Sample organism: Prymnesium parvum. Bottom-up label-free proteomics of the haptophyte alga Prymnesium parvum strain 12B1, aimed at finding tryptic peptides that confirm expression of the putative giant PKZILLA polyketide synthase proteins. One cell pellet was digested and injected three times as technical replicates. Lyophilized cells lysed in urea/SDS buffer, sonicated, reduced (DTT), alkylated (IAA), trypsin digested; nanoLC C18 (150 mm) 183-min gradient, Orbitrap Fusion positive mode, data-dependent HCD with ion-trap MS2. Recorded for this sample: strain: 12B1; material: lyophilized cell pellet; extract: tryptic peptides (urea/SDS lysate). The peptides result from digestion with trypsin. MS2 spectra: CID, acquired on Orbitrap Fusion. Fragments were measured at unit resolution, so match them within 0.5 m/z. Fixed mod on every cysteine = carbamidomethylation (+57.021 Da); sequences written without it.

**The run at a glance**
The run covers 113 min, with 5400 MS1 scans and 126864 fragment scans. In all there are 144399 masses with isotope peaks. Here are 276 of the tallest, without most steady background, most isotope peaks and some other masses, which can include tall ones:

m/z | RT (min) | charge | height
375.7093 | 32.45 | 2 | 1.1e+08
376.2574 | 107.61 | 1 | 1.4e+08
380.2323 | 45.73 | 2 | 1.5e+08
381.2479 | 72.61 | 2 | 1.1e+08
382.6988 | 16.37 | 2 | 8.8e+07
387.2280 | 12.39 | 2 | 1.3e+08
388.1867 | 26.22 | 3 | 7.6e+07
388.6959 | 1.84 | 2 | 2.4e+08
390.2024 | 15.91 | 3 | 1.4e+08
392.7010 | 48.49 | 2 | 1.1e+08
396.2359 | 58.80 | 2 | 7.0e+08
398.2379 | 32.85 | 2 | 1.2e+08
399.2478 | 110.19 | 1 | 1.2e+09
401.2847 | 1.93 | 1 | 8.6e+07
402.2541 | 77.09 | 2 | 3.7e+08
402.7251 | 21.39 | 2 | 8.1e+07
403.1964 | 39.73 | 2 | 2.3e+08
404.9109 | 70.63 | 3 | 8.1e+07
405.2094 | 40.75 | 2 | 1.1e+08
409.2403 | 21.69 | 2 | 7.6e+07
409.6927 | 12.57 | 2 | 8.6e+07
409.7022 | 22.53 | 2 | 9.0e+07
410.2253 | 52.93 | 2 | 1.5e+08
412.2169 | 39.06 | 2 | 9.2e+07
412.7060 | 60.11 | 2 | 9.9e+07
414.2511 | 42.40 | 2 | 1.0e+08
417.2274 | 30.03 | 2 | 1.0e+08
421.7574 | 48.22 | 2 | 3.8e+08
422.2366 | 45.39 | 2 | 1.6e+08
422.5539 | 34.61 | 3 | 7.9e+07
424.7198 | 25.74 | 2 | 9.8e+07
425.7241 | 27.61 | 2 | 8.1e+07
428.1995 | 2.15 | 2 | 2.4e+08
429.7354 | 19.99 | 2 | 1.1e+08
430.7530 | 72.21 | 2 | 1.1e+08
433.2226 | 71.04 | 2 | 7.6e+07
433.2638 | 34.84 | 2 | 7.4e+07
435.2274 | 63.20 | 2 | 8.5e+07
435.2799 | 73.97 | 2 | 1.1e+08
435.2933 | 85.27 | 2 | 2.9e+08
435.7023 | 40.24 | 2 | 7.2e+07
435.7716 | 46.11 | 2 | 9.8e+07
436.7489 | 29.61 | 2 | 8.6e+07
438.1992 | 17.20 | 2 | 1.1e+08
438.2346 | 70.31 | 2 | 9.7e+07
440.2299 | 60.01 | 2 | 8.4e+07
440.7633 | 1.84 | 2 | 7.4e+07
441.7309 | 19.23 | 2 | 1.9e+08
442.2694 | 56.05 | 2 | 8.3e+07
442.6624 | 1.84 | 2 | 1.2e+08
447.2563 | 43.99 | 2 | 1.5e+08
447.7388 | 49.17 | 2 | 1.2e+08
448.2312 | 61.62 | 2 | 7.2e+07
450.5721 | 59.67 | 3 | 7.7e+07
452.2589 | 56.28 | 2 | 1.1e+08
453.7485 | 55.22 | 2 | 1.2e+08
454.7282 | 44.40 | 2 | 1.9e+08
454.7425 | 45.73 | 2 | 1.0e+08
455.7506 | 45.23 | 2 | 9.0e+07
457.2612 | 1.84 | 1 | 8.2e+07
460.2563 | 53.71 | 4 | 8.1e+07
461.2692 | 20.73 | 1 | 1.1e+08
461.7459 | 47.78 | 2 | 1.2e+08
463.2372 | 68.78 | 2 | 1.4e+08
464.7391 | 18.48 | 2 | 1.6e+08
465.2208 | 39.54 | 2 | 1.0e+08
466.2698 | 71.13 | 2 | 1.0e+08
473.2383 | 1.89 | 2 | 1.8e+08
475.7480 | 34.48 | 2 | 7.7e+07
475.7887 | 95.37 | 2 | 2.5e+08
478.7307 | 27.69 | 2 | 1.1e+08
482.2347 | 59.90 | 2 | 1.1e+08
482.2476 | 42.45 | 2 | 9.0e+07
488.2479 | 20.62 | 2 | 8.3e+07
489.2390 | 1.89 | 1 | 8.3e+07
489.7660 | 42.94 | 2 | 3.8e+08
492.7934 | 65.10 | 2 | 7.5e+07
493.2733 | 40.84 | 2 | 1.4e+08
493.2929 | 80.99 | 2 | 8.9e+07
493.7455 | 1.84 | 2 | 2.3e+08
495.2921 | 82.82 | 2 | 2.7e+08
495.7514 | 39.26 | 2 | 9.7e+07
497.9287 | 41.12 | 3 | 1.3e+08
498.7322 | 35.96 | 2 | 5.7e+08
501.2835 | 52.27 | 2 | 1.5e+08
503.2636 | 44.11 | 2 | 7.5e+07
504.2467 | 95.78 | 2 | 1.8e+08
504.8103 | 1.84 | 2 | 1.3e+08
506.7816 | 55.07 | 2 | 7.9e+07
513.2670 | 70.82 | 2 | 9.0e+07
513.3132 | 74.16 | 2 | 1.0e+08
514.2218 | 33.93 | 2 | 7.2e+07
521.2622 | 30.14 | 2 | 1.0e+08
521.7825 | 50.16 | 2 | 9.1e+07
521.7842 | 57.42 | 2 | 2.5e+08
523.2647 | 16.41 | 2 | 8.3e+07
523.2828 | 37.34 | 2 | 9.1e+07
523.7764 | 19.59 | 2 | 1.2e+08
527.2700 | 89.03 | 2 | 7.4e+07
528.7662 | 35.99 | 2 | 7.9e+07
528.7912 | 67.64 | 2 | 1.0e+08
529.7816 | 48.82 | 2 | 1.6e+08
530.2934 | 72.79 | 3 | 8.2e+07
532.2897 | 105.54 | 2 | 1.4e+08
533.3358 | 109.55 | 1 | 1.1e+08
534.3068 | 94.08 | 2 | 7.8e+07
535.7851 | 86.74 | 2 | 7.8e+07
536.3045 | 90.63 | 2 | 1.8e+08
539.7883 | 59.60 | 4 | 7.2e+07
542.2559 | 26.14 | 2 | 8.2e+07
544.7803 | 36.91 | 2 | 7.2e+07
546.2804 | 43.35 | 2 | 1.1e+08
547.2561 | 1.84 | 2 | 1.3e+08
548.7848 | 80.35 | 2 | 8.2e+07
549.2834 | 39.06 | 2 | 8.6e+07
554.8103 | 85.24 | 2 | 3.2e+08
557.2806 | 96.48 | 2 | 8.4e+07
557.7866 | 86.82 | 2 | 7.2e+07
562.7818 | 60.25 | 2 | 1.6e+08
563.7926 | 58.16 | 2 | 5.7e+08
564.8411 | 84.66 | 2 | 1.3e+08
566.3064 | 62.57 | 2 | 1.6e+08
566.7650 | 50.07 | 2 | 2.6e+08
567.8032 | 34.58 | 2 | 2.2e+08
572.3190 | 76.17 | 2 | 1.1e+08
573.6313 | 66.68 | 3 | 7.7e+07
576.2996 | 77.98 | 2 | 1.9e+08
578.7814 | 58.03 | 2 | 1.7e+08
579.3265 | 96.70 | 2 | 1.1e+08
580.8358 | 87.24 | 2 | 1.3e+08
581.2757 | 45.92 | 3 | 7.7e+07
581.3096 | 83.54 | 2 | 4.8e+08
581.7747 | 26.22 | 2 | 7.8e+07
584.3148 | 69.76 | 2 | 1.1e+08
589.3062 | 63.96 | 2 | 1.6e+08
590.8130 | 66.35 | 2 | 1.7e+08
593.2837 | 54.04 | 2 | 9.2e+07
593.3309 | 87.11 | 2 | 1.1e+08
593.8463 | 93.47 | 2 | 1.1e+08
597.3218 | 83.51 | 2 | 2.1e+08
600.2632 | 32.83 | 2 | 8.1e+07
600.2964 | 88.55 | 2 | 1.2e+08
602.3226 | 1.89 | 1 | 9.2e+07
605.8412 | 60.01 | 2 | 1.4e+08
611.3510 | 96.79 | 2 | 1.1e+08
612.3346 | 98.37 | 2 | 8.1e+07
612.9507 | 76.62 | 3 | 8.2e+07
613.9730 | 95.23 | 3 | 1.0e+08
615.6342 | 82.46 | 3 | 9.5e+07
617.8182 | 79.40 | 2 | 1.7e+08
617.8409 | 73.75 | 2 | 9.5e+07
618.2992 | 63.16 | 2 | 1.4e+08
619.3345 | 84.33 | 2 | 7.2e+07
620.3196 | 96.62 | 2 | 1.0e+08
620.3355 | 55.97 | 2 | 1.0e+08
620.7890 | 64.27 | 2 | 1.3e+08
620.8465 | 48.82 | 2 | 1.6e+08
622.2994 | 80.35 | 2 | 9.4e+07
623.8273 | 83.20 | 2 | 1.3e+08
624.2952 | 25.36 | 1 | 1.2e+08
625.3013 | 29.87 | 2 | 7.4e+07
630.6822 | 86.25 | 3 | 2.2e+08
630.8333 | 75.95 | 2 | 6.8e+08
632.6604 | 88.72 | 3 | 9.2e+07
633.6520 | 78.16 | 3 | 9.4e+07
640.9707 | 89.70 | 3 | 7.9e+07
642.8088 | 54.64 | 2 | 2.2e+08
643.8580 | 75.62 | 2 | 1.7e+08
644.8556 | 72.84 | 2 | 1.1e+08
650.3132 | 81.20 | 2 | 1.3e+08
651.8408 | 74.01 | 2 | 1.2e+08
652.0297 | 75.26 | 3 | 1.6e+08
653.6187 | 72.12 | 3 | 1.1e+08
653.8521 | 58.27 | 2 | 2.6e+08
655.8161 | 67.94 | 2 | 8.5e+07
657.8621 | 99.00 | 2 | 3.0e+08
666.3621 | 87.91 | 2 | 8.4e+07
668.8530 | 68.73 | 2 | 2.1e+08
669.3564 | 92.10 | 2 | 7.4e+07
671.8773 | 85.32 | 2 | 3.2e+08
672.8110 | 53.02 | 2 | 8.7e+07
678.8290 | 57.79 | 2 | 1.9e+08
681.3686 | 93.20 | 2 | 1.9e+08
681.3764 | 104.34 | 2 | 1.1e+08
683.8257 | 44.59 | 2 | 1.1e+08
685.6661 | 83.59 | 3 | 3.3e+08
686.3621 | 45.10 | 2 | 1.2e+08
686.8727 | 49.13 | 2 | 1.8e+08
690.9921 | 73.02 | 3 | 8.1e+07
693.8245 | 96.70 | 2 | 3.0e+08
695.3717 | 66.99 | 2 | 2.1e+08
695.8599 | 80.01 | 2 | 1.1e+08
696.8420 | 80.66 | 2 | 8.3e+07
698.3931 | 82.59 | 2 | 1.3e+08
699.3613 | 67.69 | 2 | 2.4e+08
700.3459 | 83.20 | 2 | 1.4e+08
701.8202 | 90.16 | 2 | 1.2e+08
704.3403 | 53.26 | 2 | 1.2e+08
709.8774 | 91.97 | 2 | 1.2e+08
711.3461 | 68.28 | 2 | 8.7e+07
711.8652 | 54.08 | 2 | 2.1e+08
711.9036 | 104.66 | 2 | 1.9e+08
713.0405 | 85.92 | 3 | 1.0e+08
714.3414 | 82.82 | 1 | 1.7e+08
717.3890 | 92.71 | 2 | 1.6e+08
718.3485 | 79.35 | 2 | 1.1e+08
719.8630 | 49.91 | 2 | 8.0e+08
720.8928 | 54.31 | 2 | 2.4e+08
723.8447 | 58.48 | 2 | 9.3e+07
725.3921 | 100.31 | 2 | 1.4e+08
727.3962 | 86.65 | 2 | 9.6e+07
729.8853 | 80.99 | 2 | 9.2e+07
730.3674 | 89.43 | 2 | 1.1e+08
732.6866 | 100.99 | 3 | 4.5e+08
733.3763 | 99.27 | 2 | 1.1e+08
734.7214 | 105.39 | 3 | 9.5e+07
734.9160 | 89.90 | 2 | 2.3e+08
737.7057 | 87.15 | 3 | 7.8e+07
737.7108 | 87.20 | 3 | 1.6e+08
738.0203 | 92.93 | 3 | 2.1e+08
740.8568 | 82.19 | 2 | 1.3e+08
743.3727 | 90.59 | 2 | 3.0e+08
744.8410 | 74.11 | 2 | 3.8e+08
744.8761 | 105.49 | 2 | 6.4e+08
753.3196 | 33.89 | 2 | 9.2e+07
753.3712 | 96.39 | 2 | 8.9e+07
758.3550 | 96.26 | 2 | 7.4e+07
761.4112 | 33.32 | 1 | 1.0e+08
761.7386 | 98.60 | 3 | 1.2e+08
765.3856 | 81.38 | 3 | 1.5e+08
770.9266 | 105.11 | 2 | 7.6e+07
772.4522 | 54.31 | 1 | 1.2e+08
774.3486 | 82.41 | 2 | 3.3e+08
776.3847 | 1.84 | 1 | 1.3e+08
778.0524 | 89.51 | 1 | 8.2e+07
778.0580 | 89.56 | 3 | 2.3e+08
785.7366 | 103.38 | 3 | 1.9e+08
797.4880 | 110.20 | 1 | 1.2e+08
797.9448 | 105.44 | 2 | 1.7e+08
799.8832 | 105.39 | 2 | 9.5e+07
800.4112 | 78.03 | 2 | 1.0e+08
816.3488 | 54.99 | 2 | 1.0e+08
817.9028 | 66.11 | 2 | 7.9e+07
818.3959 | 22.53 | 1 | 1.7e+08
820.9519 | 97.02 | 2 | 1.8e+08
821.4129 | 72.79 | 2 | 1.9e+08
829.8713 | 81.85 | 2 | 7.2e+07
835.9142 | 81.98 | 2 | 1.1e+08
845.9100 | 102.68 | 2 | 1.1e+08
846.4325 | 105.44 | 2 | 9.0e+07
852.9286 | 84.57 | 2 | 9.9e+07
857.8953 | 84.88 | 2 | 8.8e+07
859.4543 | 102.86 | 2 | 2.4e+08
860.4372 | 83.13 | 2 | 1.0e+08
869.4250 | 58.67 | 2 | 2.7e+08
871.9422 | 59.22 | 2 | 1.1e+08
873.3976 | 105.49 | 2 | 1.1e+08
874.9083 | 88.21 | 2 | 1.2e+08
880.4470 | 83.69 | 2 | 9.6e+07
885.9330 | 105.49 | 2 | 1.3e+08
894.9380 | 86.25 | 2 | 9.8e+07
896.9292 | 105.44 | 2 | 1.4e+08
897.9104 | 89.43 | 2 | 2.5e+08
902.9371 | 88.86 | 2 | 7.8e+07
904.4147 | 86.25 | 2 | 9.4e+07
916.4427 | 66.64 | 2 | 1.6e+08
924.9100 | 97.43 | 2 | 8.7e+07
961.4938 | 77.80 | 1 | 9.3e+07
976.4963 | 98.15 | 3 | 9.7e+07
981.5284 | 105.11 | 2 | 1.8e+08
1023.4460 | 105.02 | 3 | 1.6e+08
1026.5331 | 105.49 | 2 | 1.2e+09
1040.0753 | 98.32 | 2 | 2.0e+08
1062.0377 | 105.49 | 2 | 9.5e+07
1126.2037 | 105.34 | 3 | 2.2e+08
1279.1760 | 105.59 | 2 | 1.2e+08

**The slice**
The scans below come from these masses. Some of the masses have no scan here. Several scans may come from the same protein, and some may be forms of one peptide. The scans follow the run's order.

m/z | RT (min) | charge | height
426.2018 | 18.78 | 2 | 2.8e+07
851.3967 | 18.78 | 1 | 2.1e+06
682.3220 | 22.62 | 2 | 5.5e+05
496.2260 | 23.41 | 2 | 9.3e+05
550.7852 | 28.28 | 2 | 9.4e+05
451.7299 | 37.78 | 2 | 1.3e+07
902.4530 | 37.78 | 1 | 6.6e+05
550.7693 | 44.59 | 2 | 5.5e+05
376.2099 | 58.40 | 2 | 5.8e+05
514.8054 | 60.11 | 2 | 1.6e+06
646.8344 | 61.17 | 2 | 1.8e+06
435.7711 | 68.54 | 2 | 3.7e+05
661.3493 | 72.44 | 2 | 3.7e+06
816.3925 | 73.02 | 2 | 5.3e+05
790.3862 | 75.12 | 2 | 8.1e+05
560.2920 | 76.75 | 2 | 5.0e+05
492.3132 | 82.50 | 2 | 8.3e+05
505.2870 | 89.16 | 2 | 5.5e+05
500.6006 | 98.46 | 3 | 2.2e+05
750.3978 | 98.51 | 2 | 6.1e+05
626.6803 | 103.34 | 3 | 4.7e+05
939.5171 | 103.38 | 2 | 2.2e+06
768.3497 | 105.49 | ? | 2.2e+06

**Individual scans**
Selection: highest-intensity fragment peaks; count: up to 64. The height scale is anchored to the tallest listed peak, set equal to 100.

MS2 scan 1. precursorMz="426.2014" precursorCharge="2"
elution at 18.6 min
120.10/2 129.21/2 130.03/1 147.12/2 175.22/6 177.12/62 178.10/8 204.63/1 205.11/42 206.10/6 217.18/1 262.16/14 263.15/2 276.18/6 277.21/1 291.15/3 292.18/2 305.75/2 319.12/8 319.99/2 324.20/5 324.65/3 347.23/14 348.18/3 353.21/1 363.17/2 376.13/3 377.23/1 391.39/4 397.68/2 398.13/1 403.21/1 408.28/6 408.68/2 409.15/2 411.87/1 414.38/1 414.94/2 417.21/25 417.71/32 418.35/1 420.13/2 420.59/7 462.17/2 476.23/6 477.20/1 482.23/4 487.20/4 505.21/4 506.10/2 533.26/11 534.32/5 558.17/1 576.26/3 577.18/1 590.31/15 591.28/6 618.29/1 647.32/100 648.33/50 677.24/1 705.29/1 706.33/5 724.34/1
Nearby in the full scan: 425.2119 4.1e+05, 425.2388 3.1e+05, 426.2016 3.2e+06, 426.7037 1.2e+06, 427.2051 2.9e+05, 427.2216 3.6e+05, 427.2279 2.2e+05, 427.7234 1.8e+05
Rank 1: GFGGGEATR
Conf.: 99%
Alternative assignments: none in contention
Interpreted peaks: 647.32 = y7, 177.12 = a2, 648.33 = y7 isotope, 205.11 = b2, 417.21 = precursor-H2O^2, 590.31 = y6, 347.23 = y3, 262.16 = b3, 533.26 = y5, 319.12 = b4, 591.28 = y6 isotope, 476.23 = y4, 276.18 = y2, 175.22 = y1, 324.20 = y7^2, 534.32 = y5 isotope, 505.21 = b6, 487.20 = b6-H2O, 376.13 = b5, 291.15 = a4, 576.26 = b7, 577.18 = b7 isotope, 477.20 = y4 isotope

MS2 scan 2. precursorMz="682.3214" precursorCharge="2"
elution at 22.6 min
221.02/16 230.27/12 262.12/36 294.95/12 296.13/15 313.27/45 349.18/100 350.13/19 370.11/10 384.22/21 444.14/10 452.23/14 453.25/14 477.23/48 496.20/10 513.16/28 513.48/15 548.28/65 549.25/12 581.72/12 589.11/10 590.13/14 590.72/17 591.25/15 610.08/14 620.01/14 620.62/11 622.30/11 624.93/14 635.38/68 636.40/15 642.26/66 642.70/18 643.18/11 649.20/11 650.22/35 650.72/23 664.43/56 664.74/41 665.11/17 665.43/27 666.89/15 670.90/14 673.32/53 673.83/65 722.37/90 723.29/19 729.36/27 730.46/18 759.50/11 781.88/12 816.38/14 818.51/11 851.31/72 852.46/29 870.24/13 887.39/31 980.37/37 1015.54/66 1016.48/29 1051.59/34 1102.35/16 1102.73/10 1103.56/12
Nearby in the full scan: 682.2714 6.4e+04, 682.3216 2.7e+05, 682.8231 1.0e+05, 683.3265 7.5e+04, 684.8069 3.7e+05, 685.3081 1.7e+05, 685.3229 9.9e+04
Rank 1: ALQAEESSAQSSR
Conf.: 99%
Alternative assignments: none in contention
Interpreted peaks: 349.18 = y3, 722.37 = y7, 851.31 = y8, 635.38 = y6, 1015.54 = b10, 642.26 = b6, 548.28 = y5, 673.32 = precursor-H2O^2, 477.23 = y4, 313.27 = b3, 980.37 = y9, 262.12 = y2, 1051.59 = y10, 887.39 = b9, 1016.48 = b10 isotope, 852.46 = y8 isotope, 513.16 = b5, 729.36 = b7, 384.22 = b4, 723.29 = y7 isotope, 350.13 = y3 isotope, 1102.35 = b11, 296.13 = b3-NH3, 636.40 = y6 isotope, 816.38 = b8, 549.25 = y5 isotope, 496.20 = b5-NH3

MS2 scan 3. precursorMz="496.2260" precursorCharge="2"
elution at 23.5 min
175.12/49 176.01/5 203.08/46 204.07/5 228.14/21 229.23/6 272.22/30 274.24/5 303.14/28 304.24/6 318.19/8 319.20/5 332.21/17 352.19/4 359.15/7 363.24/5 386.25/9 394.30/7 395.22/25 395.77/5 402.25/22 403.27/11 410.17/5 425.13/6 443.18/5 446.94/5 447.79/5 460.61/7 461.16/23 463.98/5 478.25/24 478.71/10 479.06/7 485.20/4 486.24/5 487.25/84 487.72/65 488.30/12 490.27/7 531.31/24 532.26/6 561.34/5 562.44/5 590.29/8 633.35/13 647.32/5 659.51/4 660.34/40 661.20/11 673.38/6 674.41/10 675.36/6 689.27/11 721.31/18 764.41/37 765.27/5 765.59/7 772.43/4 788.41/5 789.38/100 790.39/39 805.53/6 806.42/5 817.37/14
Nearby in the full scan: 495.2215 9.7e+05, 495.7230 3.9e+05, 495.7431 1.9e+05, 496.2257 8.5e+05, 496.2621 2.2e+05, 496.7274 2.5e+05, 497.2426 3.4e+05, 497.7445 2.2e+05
Rank 1: AMEEEVQR
Conf.: 98%
Alternative assignments: none in contention
Interpreted peaks: 789.38 = y6, 487.25 = precursor-H2O^2, 175.12 = y1 or a2, 203.08 = b2, 660.34 = y5, 790.39 = y6 isotope, 303.14 = y2, 395.22 = y6^2, 531.31 = y4, 461.16 = b4, 402.25 = y3, 332.21 = b3, 817.37 = b7, 661.20 = y5 isotope, 689.27 = b6, 386.25 = y6-H2O^2, 590.29 = b5, 532.26 = y4 isotope, 443.18 = b4-H2O, 772.43 = y6-NH3

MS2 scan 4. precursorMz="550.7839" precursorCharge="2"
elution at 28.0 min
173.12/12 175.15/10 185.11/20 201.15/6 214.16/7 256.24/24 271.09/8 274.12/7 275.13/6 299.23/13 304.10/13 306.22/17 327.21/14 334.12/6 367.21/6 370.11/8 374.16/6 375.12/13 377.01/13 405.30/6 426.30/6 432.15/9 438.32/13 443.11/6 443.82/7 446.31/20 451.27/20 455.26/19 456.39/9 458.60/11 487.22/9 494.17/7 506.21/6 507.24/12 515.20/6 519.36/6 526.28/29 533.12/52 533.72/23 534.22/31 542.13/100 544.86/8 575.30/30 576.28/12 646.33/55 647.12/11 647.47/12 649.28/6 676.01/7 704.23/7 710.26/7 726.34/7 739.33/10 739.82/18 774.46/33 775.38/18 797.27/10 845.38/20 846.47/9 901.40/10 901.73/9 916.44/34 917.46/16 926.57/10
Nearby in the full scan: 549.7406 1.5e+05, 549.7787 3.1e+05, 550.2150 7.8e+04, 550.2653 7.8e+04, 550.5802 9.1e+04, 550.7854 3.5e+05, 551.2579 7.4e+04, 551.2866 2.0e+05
Rank 1: LAAAQAEAAER
Conf.: 99%
Alternative assignments: none in contention
Interpreted peaks: 542.13 = precursor-H2O^2, 646.33 = y6, 916.44 = y9, 774.46 = y7, 575.30 = y5, 526.28 = b6, 256.24 = b3, 446.31 = y4, 845.38 = y8, 185.11 = b2, 455.26 = b5, 775.38 = y7 isotope, 917.46 = y9 isotope, 327.21 = b4, 375.12 = y3, 299.23 = a4, 438.32 = b5-NH3, 304.10 = y2, 576.28 = y5 isotope, 175.15 = y1, 926.57 = b10, 846.47 = y8 isotope, 726.34 = b8, 494.17 = y10^2

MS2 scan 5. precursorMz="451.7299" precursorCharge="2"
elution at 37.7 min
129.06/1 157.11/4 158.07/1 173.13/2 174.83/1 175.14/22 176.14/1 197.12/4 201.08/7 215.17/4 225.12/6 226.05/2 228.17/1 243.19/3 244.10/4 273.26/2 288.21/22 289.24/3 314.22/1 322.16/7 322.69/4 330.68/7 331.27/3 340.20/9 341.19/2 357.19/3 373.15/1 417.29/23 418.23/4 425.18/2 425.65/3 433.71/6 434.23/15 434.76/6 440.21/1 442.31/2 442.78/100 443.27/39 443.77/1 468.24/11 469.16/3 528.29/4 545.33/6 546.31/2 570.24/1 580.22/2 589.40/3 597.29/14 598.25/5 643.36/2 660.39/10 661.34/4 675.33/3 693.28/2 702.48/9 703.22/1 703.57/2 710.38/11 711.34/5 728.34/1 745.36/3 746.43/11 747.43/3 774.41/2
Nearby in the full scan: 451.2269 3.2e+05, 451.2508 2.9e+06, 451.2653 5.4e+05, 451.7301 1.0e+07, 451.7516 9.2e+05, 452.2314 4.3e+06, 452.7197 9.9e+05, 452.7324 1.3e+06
Rank 1: QVEEELR
Conf.: 90%
Alternative assignments: none in contention
Interpreted peaks: 442.78 = precursor-H2O^2, 417.29 = y3, 175.14 = y1, 288.21 = y2, 597.29 = b5-H2O, 710.38 = b6-H2O, 468.24 = b4-H2O, 340.20 = b3-NH3, 418.23 = y3 isotope, 157.11 = y1-H2O, 528.29 = y4-H2O, 357.19 = b3, 675.33 = y5

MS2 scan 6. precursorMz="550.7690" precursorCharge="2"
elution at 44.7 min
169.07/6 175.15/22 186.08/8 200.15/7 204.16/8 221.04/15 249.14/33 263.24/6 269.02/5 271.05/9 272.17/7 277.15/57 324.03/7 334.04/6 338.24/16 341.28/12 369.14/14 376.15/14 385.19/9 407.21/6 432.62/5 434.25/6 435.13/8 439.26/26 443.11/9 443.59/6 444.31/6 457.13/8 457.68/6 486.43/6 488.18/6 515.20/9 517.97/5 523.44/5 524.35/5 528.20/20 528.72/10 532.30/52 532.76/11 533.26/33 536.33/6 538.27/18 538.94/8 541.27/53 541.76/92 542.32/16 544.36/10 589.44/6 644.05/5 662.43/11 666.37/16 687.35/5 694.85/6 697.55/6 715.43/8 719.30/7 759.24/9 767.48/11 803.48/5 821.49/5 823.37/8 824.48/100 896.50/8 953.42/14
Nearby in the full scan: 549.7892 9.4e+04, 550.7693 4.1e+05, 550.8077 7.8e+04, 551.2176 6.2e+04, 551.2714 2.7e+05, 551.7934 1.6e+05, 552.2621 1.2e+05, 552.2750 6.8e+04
Rank 1: FEGTQVTYR
Conf.: 99%
Alternative assignments: none in contention
Interpreted peaks: 824.48 = y7, 541.76 = precursor-H2O^2, 277.15 = b2, 249.14 = a2, 439.26 = y3, 175.15 = y1, 538.27 = y4, 338.24 = y2, 666.37 = y5, 953.42 = y8, 767.48 = y6, 662.43 = b6, 435.13 = b4, 407.21 = a4

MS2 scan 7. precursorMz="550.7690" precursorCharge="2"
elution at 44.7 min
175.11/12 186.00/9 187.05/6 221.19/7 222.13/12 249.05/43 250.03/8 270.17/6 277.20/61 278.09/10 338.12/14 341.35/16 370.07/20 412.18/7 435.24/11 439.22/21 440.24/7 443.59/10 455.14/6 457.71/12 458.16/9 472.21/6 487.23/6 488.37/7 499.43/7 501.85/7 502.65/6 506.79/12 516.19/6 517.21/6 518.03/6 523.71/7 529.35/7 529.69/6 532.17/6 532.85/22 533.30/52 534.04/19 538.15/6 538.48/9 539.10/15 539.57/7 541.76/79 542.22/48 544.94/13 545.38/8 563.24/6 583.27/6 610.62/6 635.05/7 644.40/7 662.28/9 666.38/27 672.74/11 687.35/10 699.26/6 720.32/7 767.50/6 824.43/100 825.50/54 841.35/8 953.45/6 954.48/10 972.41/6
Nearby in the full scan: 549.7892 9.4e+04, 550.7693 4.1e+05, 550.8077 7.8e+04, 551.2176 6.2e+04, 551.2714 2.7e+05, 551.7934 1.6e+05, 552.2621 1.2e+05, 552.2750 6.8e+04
Same precursor as scan 6 and at about the same time. Shared peaks include that scan's b6, y1, y2, y3, y5, y6, y7 and y8.
Rank 1: FEGTQVTYR
Conf.: 99%
Alternative assignments: none in contention
Interpreted peaks: 824.43 = y7, 541.76 = precursor-H2O^2, 277.20 = b2, 825.50 = y7 isotope, 249.05 = a2, 666.38 = y5, 439.22 = y3, 338.12 = y2, 175.11 = y1, 435.24 = b4, 662.28 = b6, 644.40 = b6-H2O, 440.24 = y3 isotope, 767.50 = y6, 563.24 = b5, 953.45 = y8

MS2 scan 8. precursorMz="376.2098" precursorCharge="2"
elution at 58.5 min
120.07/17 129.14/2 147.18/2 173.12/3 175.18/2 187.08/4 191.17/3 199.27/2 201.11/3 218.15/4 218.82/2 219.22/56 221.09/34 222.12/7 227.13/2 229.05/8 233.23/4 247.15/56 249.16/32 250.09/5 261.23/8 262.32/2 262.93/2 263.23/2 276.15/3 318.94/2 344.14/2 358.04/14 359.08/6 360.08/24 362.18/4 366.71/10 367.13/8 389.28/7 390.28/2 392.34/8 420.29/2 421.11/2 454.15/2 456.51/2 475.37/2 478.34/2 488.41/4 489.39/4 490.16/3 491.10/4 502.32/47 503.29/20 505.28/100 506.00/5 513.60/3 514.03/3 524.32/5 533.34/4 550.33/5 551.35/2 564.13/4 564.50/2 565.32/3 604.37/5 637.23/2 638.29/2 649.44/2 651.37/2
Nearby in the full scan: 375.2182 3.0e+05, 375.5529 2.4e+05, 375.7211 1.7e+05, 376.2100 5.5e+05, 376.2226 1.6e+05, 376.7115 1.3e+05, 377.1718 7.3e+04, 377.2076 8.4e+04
Rank 1: FVLMGGK
Conf.: 99%
Alternative assignments: none in contention
Interpreted peaks: 505.28 = y5, 247.15 = b2, 219.22 = a2, 360.08 = b3, 366.71 = precursor-H2O^2, 229.05 = b2-H2O, 261.23 = y3, 604.37 = y6, 187.08 = y2-NH3

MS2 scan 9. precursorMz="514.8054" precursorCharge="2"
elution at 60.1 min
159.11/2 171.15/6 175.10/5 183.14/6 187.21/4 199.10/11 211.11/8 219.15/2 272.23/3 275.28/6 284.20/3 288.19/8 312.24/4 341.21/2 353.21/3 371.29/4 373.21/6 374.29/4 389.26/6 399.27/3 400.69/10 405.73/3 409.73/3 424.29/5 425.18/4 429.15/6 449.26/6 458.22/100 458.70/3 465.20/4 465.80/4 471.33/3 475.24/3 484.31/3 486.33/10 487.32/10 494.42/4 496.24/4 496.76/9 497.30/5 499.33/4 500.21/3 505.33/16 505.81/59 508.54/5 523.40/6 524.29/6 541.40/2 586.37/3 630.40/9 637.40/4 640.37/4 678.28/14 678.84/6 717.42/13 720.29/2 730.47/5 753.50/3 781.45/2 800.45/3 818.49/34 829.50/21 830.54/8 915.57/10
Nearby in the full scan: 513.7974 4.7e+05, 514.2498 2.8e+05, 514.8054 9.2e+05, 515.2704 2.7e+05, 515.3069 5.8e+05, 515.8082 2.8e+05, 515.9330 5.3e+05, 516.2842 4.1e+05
Rank 1: IPTSLQTIR
Conf.: 99%
Alternative assignments: none in contention
Interpreted peaks: 458.22 = y8^2, 505.81 = precursor-H2O^2, 818.49 = y7, 717.42 = y6, 400.69 = y7-H2O^2, 915.57 = y8, 630.40 = y5, 288.19 = y2, 211.11 = b2, 183.14 = a2, 389.26 = y3, 175.10 = y1, 312.24 = b3, 640.37 = b6, 499.33 = y4-H2O, 399.27 = b4, 484.31 = a5, 284.20 = a3, 800.45 = y7-H2O

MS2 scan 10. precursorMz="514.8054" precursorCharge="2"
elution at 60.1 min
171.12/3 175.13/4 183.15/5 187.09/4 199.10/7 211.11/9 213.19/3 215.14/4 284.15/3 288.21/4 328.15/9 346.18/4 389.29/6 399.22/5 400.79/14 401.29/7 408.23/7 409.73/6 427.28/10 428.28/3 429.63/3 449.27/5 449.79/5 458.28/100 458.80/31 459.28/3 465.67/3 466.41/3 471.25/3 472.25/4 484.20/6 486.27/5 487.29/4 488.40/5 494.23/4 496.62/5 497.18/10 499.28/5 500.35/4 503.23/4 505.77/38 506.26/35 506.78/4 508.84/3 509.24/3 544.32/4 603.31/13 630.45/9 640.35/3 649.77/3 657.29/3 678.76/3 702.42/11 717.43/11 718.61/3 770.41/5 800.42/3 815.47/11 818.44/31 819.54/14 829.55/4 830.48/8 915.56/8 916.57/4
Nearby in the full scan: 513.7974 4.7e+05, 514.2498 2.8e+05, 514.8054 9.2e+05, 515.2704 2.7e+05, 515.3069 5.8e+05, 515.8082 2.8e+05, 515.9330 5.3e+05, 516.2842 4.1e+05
Same precursor as scan 9 and at about the same time. Shared peaks include that scan's y1, y2, y3, y5, y6, y7, y8 and y8^2.
Rank 1: IPTSLQTIR
Conf.: 99%
Alternative assignments: none in contention
Interpreted peaks: 458.28 = y8^2, 505.77 = precursor-H2O^2, 818.44 = y7, 400.79 = y7-H2O^2, 819.54 = y7 isotope, 717.43 = y6, 211.11 = b2, 630.45 = y5, 915.56 = y8, 389.29 = y3, 399.22 = b4, 183.15 = a2, 499.28 = y4-H2O, 288.21 = y2, 916.57 = y8 isotope, 175.13 = y1, 494.23 = b5-H2O, 284.15 = a3, 718.61 = y6 isotope, 640.35 = b6, 800.42 = y7-H2O

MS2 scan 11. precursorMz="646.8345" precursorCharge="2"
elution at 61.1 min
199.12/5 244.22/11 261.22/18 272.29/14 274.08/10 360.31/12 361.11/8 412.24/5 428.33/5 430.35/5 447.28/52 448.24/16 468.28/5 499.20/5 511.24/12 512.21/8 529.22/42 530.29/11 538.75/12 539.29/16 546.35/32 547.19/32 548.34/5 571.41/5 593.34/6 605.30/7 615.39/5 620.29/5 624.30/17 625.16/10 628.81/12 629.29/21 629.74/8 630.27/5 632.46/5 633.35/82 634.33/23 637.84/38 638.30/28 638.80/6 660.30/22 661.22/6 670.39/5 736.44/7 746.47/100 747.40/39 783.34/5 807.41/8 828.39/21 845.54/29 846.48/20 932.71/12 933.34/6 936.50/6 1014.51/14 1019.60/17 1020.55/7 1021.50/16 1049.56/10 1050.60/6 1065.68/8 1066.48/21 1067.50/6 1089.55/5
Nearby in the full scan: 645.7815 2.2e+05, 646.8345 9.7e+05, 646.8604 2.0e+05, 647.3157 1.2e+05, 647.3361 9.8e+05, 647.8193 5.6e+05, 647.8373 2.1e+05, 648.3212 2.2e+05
Rank 1: SGESSVLSVSVGGK
Conf.: 99%
Alternative assignments: none in contention
Interpreted peaks: 746.47 = y8, 633.35 = y7, 447.28 = y5, 529.22 = b6-H2O, 637.84 = precursor-H2O^2, 546.35 = y6, 845.54 = y9, 634.33 = y7 isotope, 660.30 = b7, 828.39 = b9-H2O, 846.48 = b9, 261.22 = y3, 1019.60 = y11, 1014.51 = b11-H2O, 360.31 = y4, 932.71 = y10, 530.29 = b6-H2O isotope, 244.22 = y3-NH3, 274.08 = b3, 1020.55 = y11 isotope, 661.22 = b7 isotope, 933.34 = b10, 1089.55 = b12, 615.39 = y7-H2O

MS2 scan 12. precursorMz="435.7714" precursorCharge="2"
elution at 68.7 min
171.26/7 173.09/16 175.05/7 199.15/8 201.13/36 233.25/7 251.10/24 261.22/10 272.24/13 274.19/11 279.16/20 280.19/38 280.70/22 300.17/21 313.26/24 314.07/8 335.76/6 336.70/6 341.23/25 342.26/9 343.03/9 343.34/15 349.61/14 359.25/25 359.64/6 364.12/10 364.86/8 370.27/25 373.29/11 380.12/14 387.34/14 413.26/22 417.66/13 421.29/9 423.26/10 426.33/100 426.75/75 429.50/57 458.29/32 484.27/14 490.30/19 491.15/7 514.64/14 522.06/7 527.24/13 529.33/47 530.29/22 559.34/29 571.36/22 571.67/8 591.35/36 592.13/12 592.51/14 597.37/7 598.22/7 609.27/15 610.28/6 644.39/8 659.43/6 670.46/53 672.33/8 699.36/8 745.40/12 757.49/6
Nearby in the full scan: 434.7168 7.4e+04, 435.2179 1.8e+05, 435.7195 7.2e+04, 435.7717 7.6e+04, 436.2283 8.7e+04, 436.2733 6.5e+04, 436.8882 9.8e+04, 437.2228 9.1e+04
Rank 1: AEVLALVR
Conf.: 99%
Alternative assignments: none in contention
Interpreted peaks: 426.75 = precursor-H2O^2, 670.46 = y6, 201.13 = b2, 458.29 = y4, 370.27 = y3-NH3, 413.26 = b4, 571.36 = y5, 300.17 = b3, 173.09 = a2, 387.34 = y3, 484.27 = b5, 272.24 = a3, 274.19 = y2, 597.37 = b6, 175.05 = y1, 335.76 = y6^2

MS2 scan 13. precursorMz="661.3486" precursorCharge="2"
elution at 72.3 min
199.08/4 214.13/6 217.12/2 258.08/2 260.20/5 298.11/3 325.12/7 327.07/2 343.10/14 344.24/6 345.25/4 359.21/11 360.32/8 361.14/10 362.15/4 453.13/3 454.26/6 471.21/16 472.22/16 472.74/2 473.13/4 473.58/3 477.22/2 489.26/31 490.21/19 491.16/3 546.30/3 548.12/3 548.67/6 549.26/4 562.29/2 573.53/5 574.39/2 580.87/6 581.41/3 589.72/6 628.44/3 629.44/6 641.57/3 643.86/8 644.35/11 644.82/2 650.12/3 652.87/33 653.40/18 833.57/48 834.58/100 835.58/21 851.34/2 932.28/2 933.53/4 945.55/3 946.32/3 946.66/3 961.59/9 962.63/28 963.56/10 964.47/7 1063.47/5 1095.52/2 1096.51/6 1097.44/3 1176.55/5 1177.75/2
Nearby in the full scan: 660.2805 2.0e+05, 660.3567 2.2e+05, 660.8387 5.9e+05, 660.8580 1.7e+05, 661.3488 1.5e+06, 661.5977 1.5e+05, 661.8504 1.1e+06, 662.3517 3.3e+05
Rank 1: SGSEQPYTIVLK
Conf.: 99%
Alternative assignments: none in contention
Interpreted peaks: 833.57 = y7, 489.26 = b5, 471.21 = b5-H2O, 343.10 = b4-H2O, 359.21 = y3, 361.14 = b4, 961.59 = y8, 454.26 = y4-H2O, 214.13 = b3-H2O, 260.20 = y2, 573.53 = y5, 945.55 = b9-H2O, 574.39 = y5 isotope

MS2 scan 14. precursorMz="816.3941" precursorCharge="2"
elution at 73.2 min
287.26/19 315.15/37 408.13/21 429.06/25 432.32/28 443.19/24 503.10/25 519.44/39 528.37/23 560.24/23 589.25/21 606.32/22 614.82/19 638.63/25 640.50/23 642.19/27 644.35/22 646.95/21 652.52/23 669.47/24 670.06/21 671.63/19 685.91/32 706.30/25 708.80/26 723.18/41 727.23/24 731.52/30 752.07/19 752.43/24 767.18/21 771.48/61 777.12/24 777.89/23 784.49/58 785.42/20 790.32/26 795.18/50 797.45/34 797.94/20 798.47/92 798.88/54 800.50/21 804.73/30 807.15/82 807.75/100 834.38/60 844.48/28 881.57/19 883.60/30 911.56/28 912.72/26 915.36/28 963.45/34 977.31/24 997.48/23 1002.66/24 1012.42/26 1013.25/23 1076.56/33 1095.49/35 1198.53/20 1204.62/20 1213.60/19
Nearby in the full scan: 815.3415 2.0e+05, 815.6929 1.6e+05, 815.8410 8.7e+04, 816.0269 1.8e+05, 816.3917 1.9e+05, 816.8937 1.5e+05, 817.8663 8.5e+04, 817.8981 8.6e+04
Rank 1: NAELQLELDSSQER
Conf.: 99%
Alternative assignments: none in contention
Interpreted peaks: 807.75 = precursor-H2O^2, 798.47 = b7, 834.38 = y7, 519.44 = y4, 315.15 = b3, 963.45 = y8, 1076.56 = y9, 432.32 = y3, 911.56 = b8, 669.47 = b6, 528.37 = a5, 606.32 = y5, 1204.62 = y10, 287.26 = a3 or y2-NH3

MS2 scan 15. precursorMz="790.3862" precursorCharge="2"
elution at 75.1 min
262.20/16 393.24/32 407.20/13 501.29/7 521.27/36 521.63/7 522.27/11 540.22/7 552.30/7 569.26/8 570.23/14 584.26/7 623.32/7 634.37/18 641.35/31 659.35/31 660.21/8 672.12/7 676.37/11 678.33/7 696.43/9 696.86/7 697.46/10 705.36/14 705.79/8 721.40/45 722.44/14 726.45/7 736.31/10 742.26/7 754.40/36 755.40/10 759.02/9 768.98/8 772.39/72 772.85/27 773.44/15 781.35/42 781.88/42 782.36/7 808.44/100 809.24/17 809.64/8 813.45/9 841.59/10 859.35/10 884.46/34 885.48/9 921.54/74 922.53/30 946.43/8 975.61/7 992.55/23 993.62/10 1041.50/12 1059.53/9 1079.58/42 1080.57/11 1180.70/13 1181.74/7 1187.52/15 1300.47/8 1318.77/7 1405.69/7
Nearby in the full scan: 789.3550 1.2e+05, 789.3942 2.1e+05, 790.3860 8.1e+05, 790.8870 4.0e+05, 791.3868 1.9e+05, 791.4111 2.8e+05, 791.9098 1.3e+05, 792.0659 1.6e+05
Rank 1: AVDGGTSALSSLQMSR
Conf.: 99%
Alternative assignments: none in contention
Interpreted peaks: 808.44 = y7, 921.54 = y8, 772.39 = b9, 721.40 = y6, 781.88 = precursor-H2O^2, 1079.58 = y10, 521.27 = y4, 754.40 = b9-H2O, 393.24 = y3, 641.35 = b8-H2O, 659.35 = b8, 922.53 = y8 isotope, 992.55 = y9, 634.37 = y5, 809.24 = y7 isotope, 262.20 = y2, 1187.52 = b13, 570.23 = b7-H2O, 722.44 = y6 isotope, 705.36 = y14^2, 1180.70 = y11, 1041.50 = b12-H2O, 1080.57 = y10 isotope, 755.40 = b9-H2O isotope, 859.35 = b10, 993.62 = y9 isotope, 1059.53 = b12, 696.43 = y14-H2O^2, 660.21 = b8 isotope, 946.43 = b11, 501.29 = b6, 540.22 = y10^2, 1318.77 = b14, 1181.74 = y11 isotope, 975.61 = y9-NH3, 1405.69 = b15

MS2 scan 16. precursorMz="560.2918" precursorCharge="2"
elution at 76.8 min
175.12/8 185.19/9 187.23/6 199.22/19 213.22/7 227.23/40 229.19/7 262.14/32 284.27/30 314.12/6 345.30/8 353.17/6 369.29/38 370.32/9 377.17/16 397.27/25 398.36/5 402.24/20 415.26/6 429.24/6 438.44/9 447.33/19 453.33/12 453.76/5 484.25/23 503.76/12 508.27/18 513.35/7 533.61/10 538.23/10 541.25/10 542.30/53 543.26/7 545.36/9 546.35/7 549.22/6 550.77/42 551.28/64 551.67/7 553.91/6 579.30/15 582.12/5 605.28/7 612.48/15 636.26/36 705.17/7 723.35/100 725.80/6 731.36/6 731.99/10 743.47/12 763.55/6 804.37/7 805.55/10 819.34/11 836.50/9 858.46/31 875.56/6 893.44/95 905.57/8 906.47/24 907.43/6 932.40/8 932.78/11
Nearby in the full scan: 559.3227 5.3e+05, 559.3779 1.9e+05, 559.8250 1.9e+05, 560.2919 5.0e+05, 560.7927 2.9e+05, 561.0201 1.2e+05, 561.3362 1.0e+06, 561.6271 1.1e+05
Rank 1: LLGLSGAMDSR
Conf.: 99%
Alternative assignments: none in contention
Interpreted peaks: 723.35 = y7, 893.44 = y9, 551.28 = precursor-H2O^2, 227.23 = b2, 369.29 = a4, 636.26 = y6, 262.14 = y2, 858.46 = b9, 284.27 = b3, 397.27 = b4, 484.25 = b5, 199.22 = a2, 447.33 = y9^2, 508.27 = y4, 377.17 = y3, 612.48 = b7, 579.30 = y5, 743.47 = b8, 503.76 = y10^2, 541.25 = b6, 836.50 = y8, 438.44 = y9-H2O^2, 175.12 = y1, 513.35 = a6, 875.56 = y9-H2O, 398.36 = b4 isotope

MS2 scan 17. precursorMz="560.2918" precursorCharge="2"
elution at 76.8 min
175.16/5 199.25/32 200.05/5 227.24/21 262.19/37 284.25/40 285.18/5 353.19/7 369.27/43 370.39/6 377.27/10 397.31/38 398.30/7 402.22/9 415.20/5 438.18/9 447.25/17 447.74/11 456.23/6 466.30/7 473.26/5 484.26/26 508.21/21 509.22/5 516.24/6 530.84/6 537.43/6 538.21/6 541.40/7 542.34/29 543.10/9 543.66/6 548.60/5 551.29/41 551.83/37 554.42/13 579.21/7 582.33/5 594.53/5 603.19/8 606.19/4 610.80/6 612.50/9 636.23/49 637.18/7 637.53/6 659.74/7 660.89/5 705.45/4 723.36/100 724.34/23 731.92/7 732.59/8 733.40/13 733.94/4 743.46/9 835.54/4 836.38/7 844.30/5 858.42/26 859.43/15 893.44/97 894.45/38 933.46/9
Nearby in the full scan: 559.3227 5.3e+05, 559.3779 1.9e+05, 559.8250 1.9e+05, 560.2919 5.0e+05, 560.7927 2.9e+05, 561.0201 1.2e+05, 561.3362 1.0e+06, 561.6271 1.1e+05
The same precursor as scan 16 and at about the same time. Recurring here: scan 16's y3, y4, y5, y6, y7, y8, y9 and y9^2.
Rank 1: LLGLSGAMDSR
Conf.: 99%
Alternative assignments: none in contention
Interpreted peaks: 723.36 = y7, 893.44 = y9, 636.23 = y6, 551.29 = precursor-H2O^2, 284.25 = b3, 894.45 = y9 isotope, 397.31 = b4, 262.19 = y2, 199.25 = a2, 484.26 = b5, 858.42 = b9, 724.34 = y7 isotope, 227.24 = b2, 508.21 = y4, 447.25 = y9^2, 859.43 = b9 isotope, 377.27 = y3, 743.46 = b8, 612.50 = b7, 466.30 = b5-H2O, 637.18 = y6 isotope, 541.40 = b6, 579.21 = y5, 836.38 = y8, 398.30 = b4 isotope, 594.53 = b7-H2O, 175.16 = y1, 509.22 = y4 isotope

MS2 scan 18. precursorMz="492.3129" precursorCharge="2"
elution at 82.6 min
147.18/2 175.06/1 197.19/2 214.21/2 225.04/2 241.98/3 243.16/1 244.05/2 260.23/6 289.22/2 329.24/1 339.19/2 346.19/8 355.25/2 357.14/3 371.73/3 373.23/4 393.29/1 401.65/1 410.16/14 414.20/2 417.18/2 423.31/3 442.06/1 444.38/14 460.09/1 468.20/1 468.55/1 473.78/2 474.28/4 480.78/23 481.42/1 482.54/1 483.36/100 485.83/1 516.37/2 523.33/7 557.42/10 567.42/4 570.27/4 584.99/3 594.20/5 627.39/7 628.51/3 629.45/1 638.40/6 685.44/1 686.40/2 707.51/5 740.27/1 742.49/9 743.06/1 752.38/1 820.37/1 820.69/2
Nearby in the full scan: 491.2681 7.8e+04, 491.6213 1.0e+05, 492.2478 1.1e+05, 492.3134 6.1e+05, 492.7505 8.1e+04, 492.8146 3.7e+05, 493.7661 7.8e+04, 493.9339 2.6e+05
Rank 1: QLGGAIALLK
Conf.: 99%
Alternative assignments: none in contention
Interpreted peaks: 483.36 = precursor-H2O^2, 444.38 = y4, 410.16 = b5-NH3, 557.42 = y5, 742.49 = y8, 523.33 = b6-NH3, 260.23 = y2, 707.51 = b8-NH3, 373.23 = y3, 371.73 = y8^2, 339.19 = b4-NH3

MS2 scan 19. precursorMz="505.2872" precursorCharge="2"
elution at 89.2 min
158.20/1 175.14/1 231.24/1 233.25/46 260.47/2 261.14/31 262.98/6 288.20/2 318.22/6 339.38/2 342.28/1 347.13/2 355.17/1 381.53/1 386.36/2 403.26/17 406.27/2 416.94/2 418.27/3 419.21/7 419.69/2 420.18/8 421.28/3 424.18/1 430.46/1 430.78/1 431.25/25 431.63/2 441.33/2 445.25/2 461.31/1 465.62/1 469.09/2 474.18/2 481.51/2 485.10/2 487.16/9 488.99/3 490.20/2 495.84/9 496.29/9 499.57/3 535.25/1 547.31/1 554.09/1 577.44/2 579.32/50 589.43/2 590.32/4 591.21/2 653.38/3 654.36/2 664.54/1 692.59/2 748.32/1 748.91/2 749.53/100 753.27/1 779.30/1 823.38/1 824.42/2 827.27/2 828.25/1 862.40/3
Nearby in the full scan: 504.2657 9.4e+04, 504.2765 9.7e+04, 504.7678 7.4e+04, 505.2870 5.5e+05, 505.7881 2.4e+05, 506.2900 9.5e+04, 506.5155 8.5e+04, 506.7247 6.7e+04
Rank 1: FIGIPTSFK
Conf.: 90%
Alternative assignments: none in contention
Interpreted peaks: 749.53 = y7, 579.32 = y5, 233.25 = a2, 261.14 = b2, 431.25 = b4, 403.26 = a4, 496.29 = precursor-H2O^2, 318.22 = b3, 862.40 = y8

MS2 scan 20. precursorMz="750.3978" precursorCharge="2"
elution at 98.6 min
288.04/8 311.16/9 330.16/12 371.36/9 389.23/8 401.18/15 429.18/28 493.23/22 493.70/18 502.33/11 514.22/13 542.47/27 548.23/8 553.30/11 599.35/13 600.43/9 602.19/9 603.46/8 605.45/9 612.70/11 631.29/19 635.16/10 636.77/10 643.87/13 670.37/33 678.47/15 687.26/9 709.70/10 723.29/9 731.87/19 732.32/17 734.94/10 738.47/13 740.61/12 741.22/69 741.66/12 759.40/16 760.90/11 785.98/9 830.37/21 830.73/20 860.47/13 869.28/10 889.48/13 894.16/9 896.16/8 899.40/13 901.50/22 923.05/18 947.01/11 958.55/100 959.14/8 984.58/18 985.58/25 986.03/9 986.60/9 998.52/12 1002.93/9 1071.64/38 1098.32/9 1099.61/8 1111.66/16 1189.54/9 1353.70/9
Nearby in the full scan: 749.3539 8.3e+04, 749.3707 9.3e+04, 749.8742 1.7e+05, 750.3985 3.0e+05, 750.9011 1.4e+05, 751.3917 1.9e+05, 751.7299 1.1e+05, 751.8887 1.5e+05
Rank 1: AEEVLGAAQELLEK
Conf.: 99%
Alternative assignments: none in contention
Interpreted peaks: 958.55 = y9, 1071.64 = y10, 670.37 = b7, 429.18 = b4, 542.47 = b5, 901.50 = y8, 830.37 = y7, 631.29 = y5, 759.40 = y6, 1111.66 = b11, 401.18 = a4, 599.35 = b6, 514.22 = a5, 998.52 = b10, 330.16 = b3, 741.66 = precursor-H2O^2, 502.33 = y4, 869.28 = b9, 723.29 = b8-H2O, 1353.70 = b13, 389.23 = y3

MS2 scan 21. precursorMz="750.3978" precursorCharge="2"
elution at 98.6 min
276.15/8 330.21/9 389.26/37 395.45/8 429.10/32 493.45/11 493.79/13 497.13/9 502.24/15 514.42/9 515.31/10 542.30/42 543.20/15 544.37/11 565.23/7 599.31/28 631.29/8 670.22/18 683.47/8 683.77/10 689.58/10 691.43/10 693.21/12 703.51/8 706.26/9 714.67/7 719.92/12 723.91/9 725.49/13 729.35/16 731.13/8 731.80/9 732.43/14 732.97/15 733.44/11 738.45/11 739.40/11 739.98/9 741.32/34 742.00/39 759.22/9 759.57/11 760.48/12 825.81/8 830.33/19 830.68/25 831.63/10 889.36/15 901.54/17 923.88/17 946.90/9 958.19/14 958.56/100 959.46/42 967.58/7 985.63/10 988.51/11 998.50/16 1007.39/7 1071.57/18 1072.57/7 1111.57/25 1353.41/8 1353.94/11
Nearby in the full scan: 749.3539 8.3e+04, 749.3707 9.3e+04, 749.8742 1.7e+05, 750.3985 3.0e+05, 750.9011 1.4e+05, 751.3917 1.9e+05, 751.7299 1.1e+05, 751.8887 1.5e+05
Same precursor as scan 20 and at about the same time. The peaks in common include that scan's y3, y4, y5, y6, y7, y8, y9 and y10.
Rank 1: AEEVLGAAQELLEK
Conf.: 99%
Alternative assignments: none in contention
Interpreted peaks: 958.56 = y9, 542.30 = b5, 959.46 = y9 isotope, 389.26 = y3, 429.10 = b4, 599.31 = b6, 1111.57 = b11, 830.33 = y7, 1071.57 = y10, 670.22 = b7, 901.54 = y8, 998.50 = b10, 543.20 = b5 isotope, 502.24 = y4, 759.57 = y6, 330.21 = b3, 276.15 = y2, 631.29 = y5, 1072.57 = y10 isotope

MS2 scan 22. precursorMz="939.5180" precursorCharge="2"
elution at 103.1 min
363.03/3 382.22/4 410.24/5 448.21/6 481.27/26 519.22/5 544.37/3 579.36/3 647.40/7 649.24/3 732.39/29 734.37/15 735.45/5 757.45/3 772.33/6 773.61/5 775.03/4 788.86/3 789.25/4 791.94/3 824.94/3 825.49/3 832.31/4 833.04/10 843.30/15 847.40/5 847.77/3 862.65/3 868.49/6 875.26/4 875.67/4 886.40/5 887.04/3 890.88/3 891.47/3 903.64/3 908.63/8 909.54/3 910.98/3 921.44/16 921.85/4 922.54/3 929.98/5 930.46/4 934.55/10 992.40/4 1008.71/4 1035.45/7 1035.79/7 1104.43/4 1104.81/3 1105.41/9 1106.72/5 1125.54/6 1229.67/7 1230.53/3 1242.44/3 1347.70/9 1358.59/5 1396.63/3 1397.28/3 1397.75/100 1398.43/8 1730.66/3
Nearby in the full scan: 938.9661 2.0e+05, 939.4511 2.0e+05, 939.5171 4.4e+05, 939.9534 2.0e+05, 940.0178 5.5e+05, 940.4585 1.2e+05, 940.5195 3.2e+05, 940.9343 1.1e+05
Rank 1: AAAPAVPAPFVPVLTAEEK
Conf.: 90%
Alternative assignments: none in contention
Interpreted peaks: 1397.75 = y13, 481.27 = b6, 833.04 = y16^2, 1229.67 = y11, 772.33 = y7-NH3, 886.40 = y8, 992.40 = b11, 382.22 = b5, 789.25 = y7, 1230.53 = y11 isotope, 649.24 = b8

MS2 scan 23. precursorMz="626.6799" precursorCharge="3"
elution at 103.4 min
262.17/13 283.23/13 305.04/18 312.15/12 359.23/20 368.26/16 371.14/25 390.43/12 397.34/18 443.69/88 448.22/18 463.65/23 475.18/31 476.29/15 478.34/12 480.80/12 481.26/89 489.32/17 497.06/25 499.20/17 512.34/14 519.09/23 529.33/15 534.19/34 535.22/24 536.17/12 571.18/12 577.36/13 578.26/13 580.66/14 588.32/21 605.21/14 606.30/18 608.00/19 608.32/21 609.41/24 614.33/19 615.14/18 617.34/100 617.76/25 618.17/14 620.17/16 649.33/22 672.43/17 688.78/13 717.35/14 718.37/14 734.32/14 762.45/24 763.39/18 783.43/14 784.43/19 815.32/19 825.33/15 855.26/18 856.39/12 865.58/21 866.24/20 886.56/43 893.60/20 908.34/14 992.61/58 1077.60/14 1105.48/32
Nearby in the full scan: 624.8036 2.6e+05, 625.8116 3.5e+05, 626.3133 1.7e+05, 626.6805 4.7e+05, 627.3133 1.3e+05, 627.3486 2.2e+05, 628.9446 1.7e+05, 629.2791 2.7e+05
The same neutral mass as scan 22, in a different charge state and at about the same time. Recurring here: scan 22's b6, b8, b11 and y8.
Rank 1: AAAPAVPAPFVPVLTAEEK
Conf.: 90%
Alternative assignments: none in contention
Interpreted peaks: 481.26 = b6, 443.69 = y8^2, 992.61 = b11, 886.56 = y8, 497.06 = b11^2, 649.33 = b8, 893.60 = b10, 784.43 = y15^2, 672.43 = y6-H2O, 577.36 = y5

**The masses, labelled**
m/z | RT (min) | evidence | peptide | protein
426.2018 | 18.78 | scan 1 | GFGGGEATR | Uncharacterized protein (A0AB34JDH2)
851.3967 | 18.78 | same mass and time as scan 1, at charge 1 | GFGGGEATR | Uncharacterized protein (A0AB34JDH2)
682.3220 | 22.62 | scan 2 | ALQAEESSAQSSR | GRIP domain-containing protein (A0AB34IFH3)
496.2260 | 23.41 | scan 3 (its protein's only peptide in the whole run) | AMEEEVQR | NAD(P)-binding domain-containing protein (A0AB34K1X5) (rests on one peptide)
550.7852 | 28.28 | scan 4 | LAAAQAEAAER | GRIP domain-containing protein (A0AB34IFH3)
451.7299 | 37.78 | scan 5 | QVEEELR | GRIP domain-containing protein (A0AB34IFH3)
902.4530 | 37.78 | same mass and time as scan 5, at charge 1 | QVEEELR | GRIP domain-containing protein (A0AB34IFH3)
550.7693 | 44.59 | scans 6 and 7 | FEGTQVTYR | Mannosyltransferase (A0AB34K4Z2)
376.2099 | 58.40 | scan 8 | FVLMGGK | ArsA/GET3 Anion-transporting ATPase-like domain-containing protein (A0AB34JGU9)
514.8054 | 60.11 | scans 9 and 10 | IPTSLQTIR | Mannosyltransferase (A0AB34K4Z2)
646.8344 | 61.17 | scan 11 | SGESSVLSVSVGGK | Nucleoplasmin-like domain-containing protein (A0AB34J2Y4)
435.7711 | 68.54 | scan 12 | AEVLALVR | ArsA/GET3 Anion-transporting ATPase-like domain-containing protein (A0AB34JGU9)
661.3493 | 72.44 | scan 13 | SGSEQPYTIVLK | Nucleoplasmin-like domain-containing protein (A0AB34J2Y4)
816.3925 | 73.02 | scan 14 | NAELQLELDSSQER | Cytoplasmic dynein 2 heavy chain 1 (A0AB34IUW1)
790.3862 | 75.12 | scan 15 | AVDGGTSALSSLQMSR | ArsA/GET3 Anion-transporting ATPase-like domain-containing protein (A0AB34JGU9)
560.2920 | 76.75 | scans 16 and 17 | LLGLSGAMDSR | Mannosyltransferase (A0AB34K4Z2)
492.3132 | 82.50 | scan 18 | QLGGAIALLK | ArsA/GET3 Anion-transporting ATPase-like domain-containing protein (A0AB34JGU9)
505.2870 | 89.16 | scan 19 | FIGIPTSFK | Cytoplasmic dynein 2 heavy chain 1 (A0AB34IUW1)
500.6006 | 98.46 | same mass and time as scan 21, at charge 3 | AEEVLGAAQELLEK | Cytoplasmic dynein 2 heavy chain 1 (A0AB34IUW1)
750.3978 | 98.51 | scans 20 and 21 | AEEVLGAAQELLEK | Cytoplasmic dynein 2 heavy chain 1 (A0AB34IUW1)
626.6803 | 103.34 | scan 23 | AAAPAVPAPFVPVLTAEEK | Uncharacterized protein (A0AB34JDH2)
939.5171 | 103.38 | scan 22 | AAAPAVPAPFVPVLTAEEK | Uncharacterized protein (A0AB34JDH2)
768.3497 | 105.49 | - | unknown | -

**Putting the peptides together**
- Scans 1, 22 and 23: 2 peptides of Uncharacterized protein (AB1Y20_023301, A0AB34JDH2). These scans cover residues 37-45 and 135-153 of its 222 residues.
- Scans 2, 4 and 5: 3 peptides of GRIP domain-containing protein (AB1Y20_013813, A0AB34IFH3). These scans cover residues 613-623, 852-858 and 871-883 of its 1551 residues.
- Scans 6, 7, 9, 10, 16 and 17: 3 peptides of Mannosyltransferase (AB1Y20_000308, A0AB34K4Z2). These scans cover residues 40-50, 511-519 and 524-532 of its 591 residues.
- Scans 8, 12, 15 and 18: 4 peptides of ArsA/GET3 Anion-transporting ATPase-like domain-containing protein (AB1Y20_023638, A0AB34JGU9). These scans cover residues 185-192, 249-258, 358-373 and 414-420 of its 747 residues.
- Scans 11 and 13: 2 peptides of Nucleoplasmin-like domain-containing protein (AB1Y20_005902, A0AB34J2Y4). These scans cover residues 19-30 and 41-54 of its 391 residues.
- Scans 14, 19, 20 and 21: 3 peptides of Cytoplasmic dynein 2 heavy chain 1 (AB1Y20_007328, A0AB34IUW1). These scans cover residues 806-814, 3088-3101 and 3140-3153 of its 4298 residues.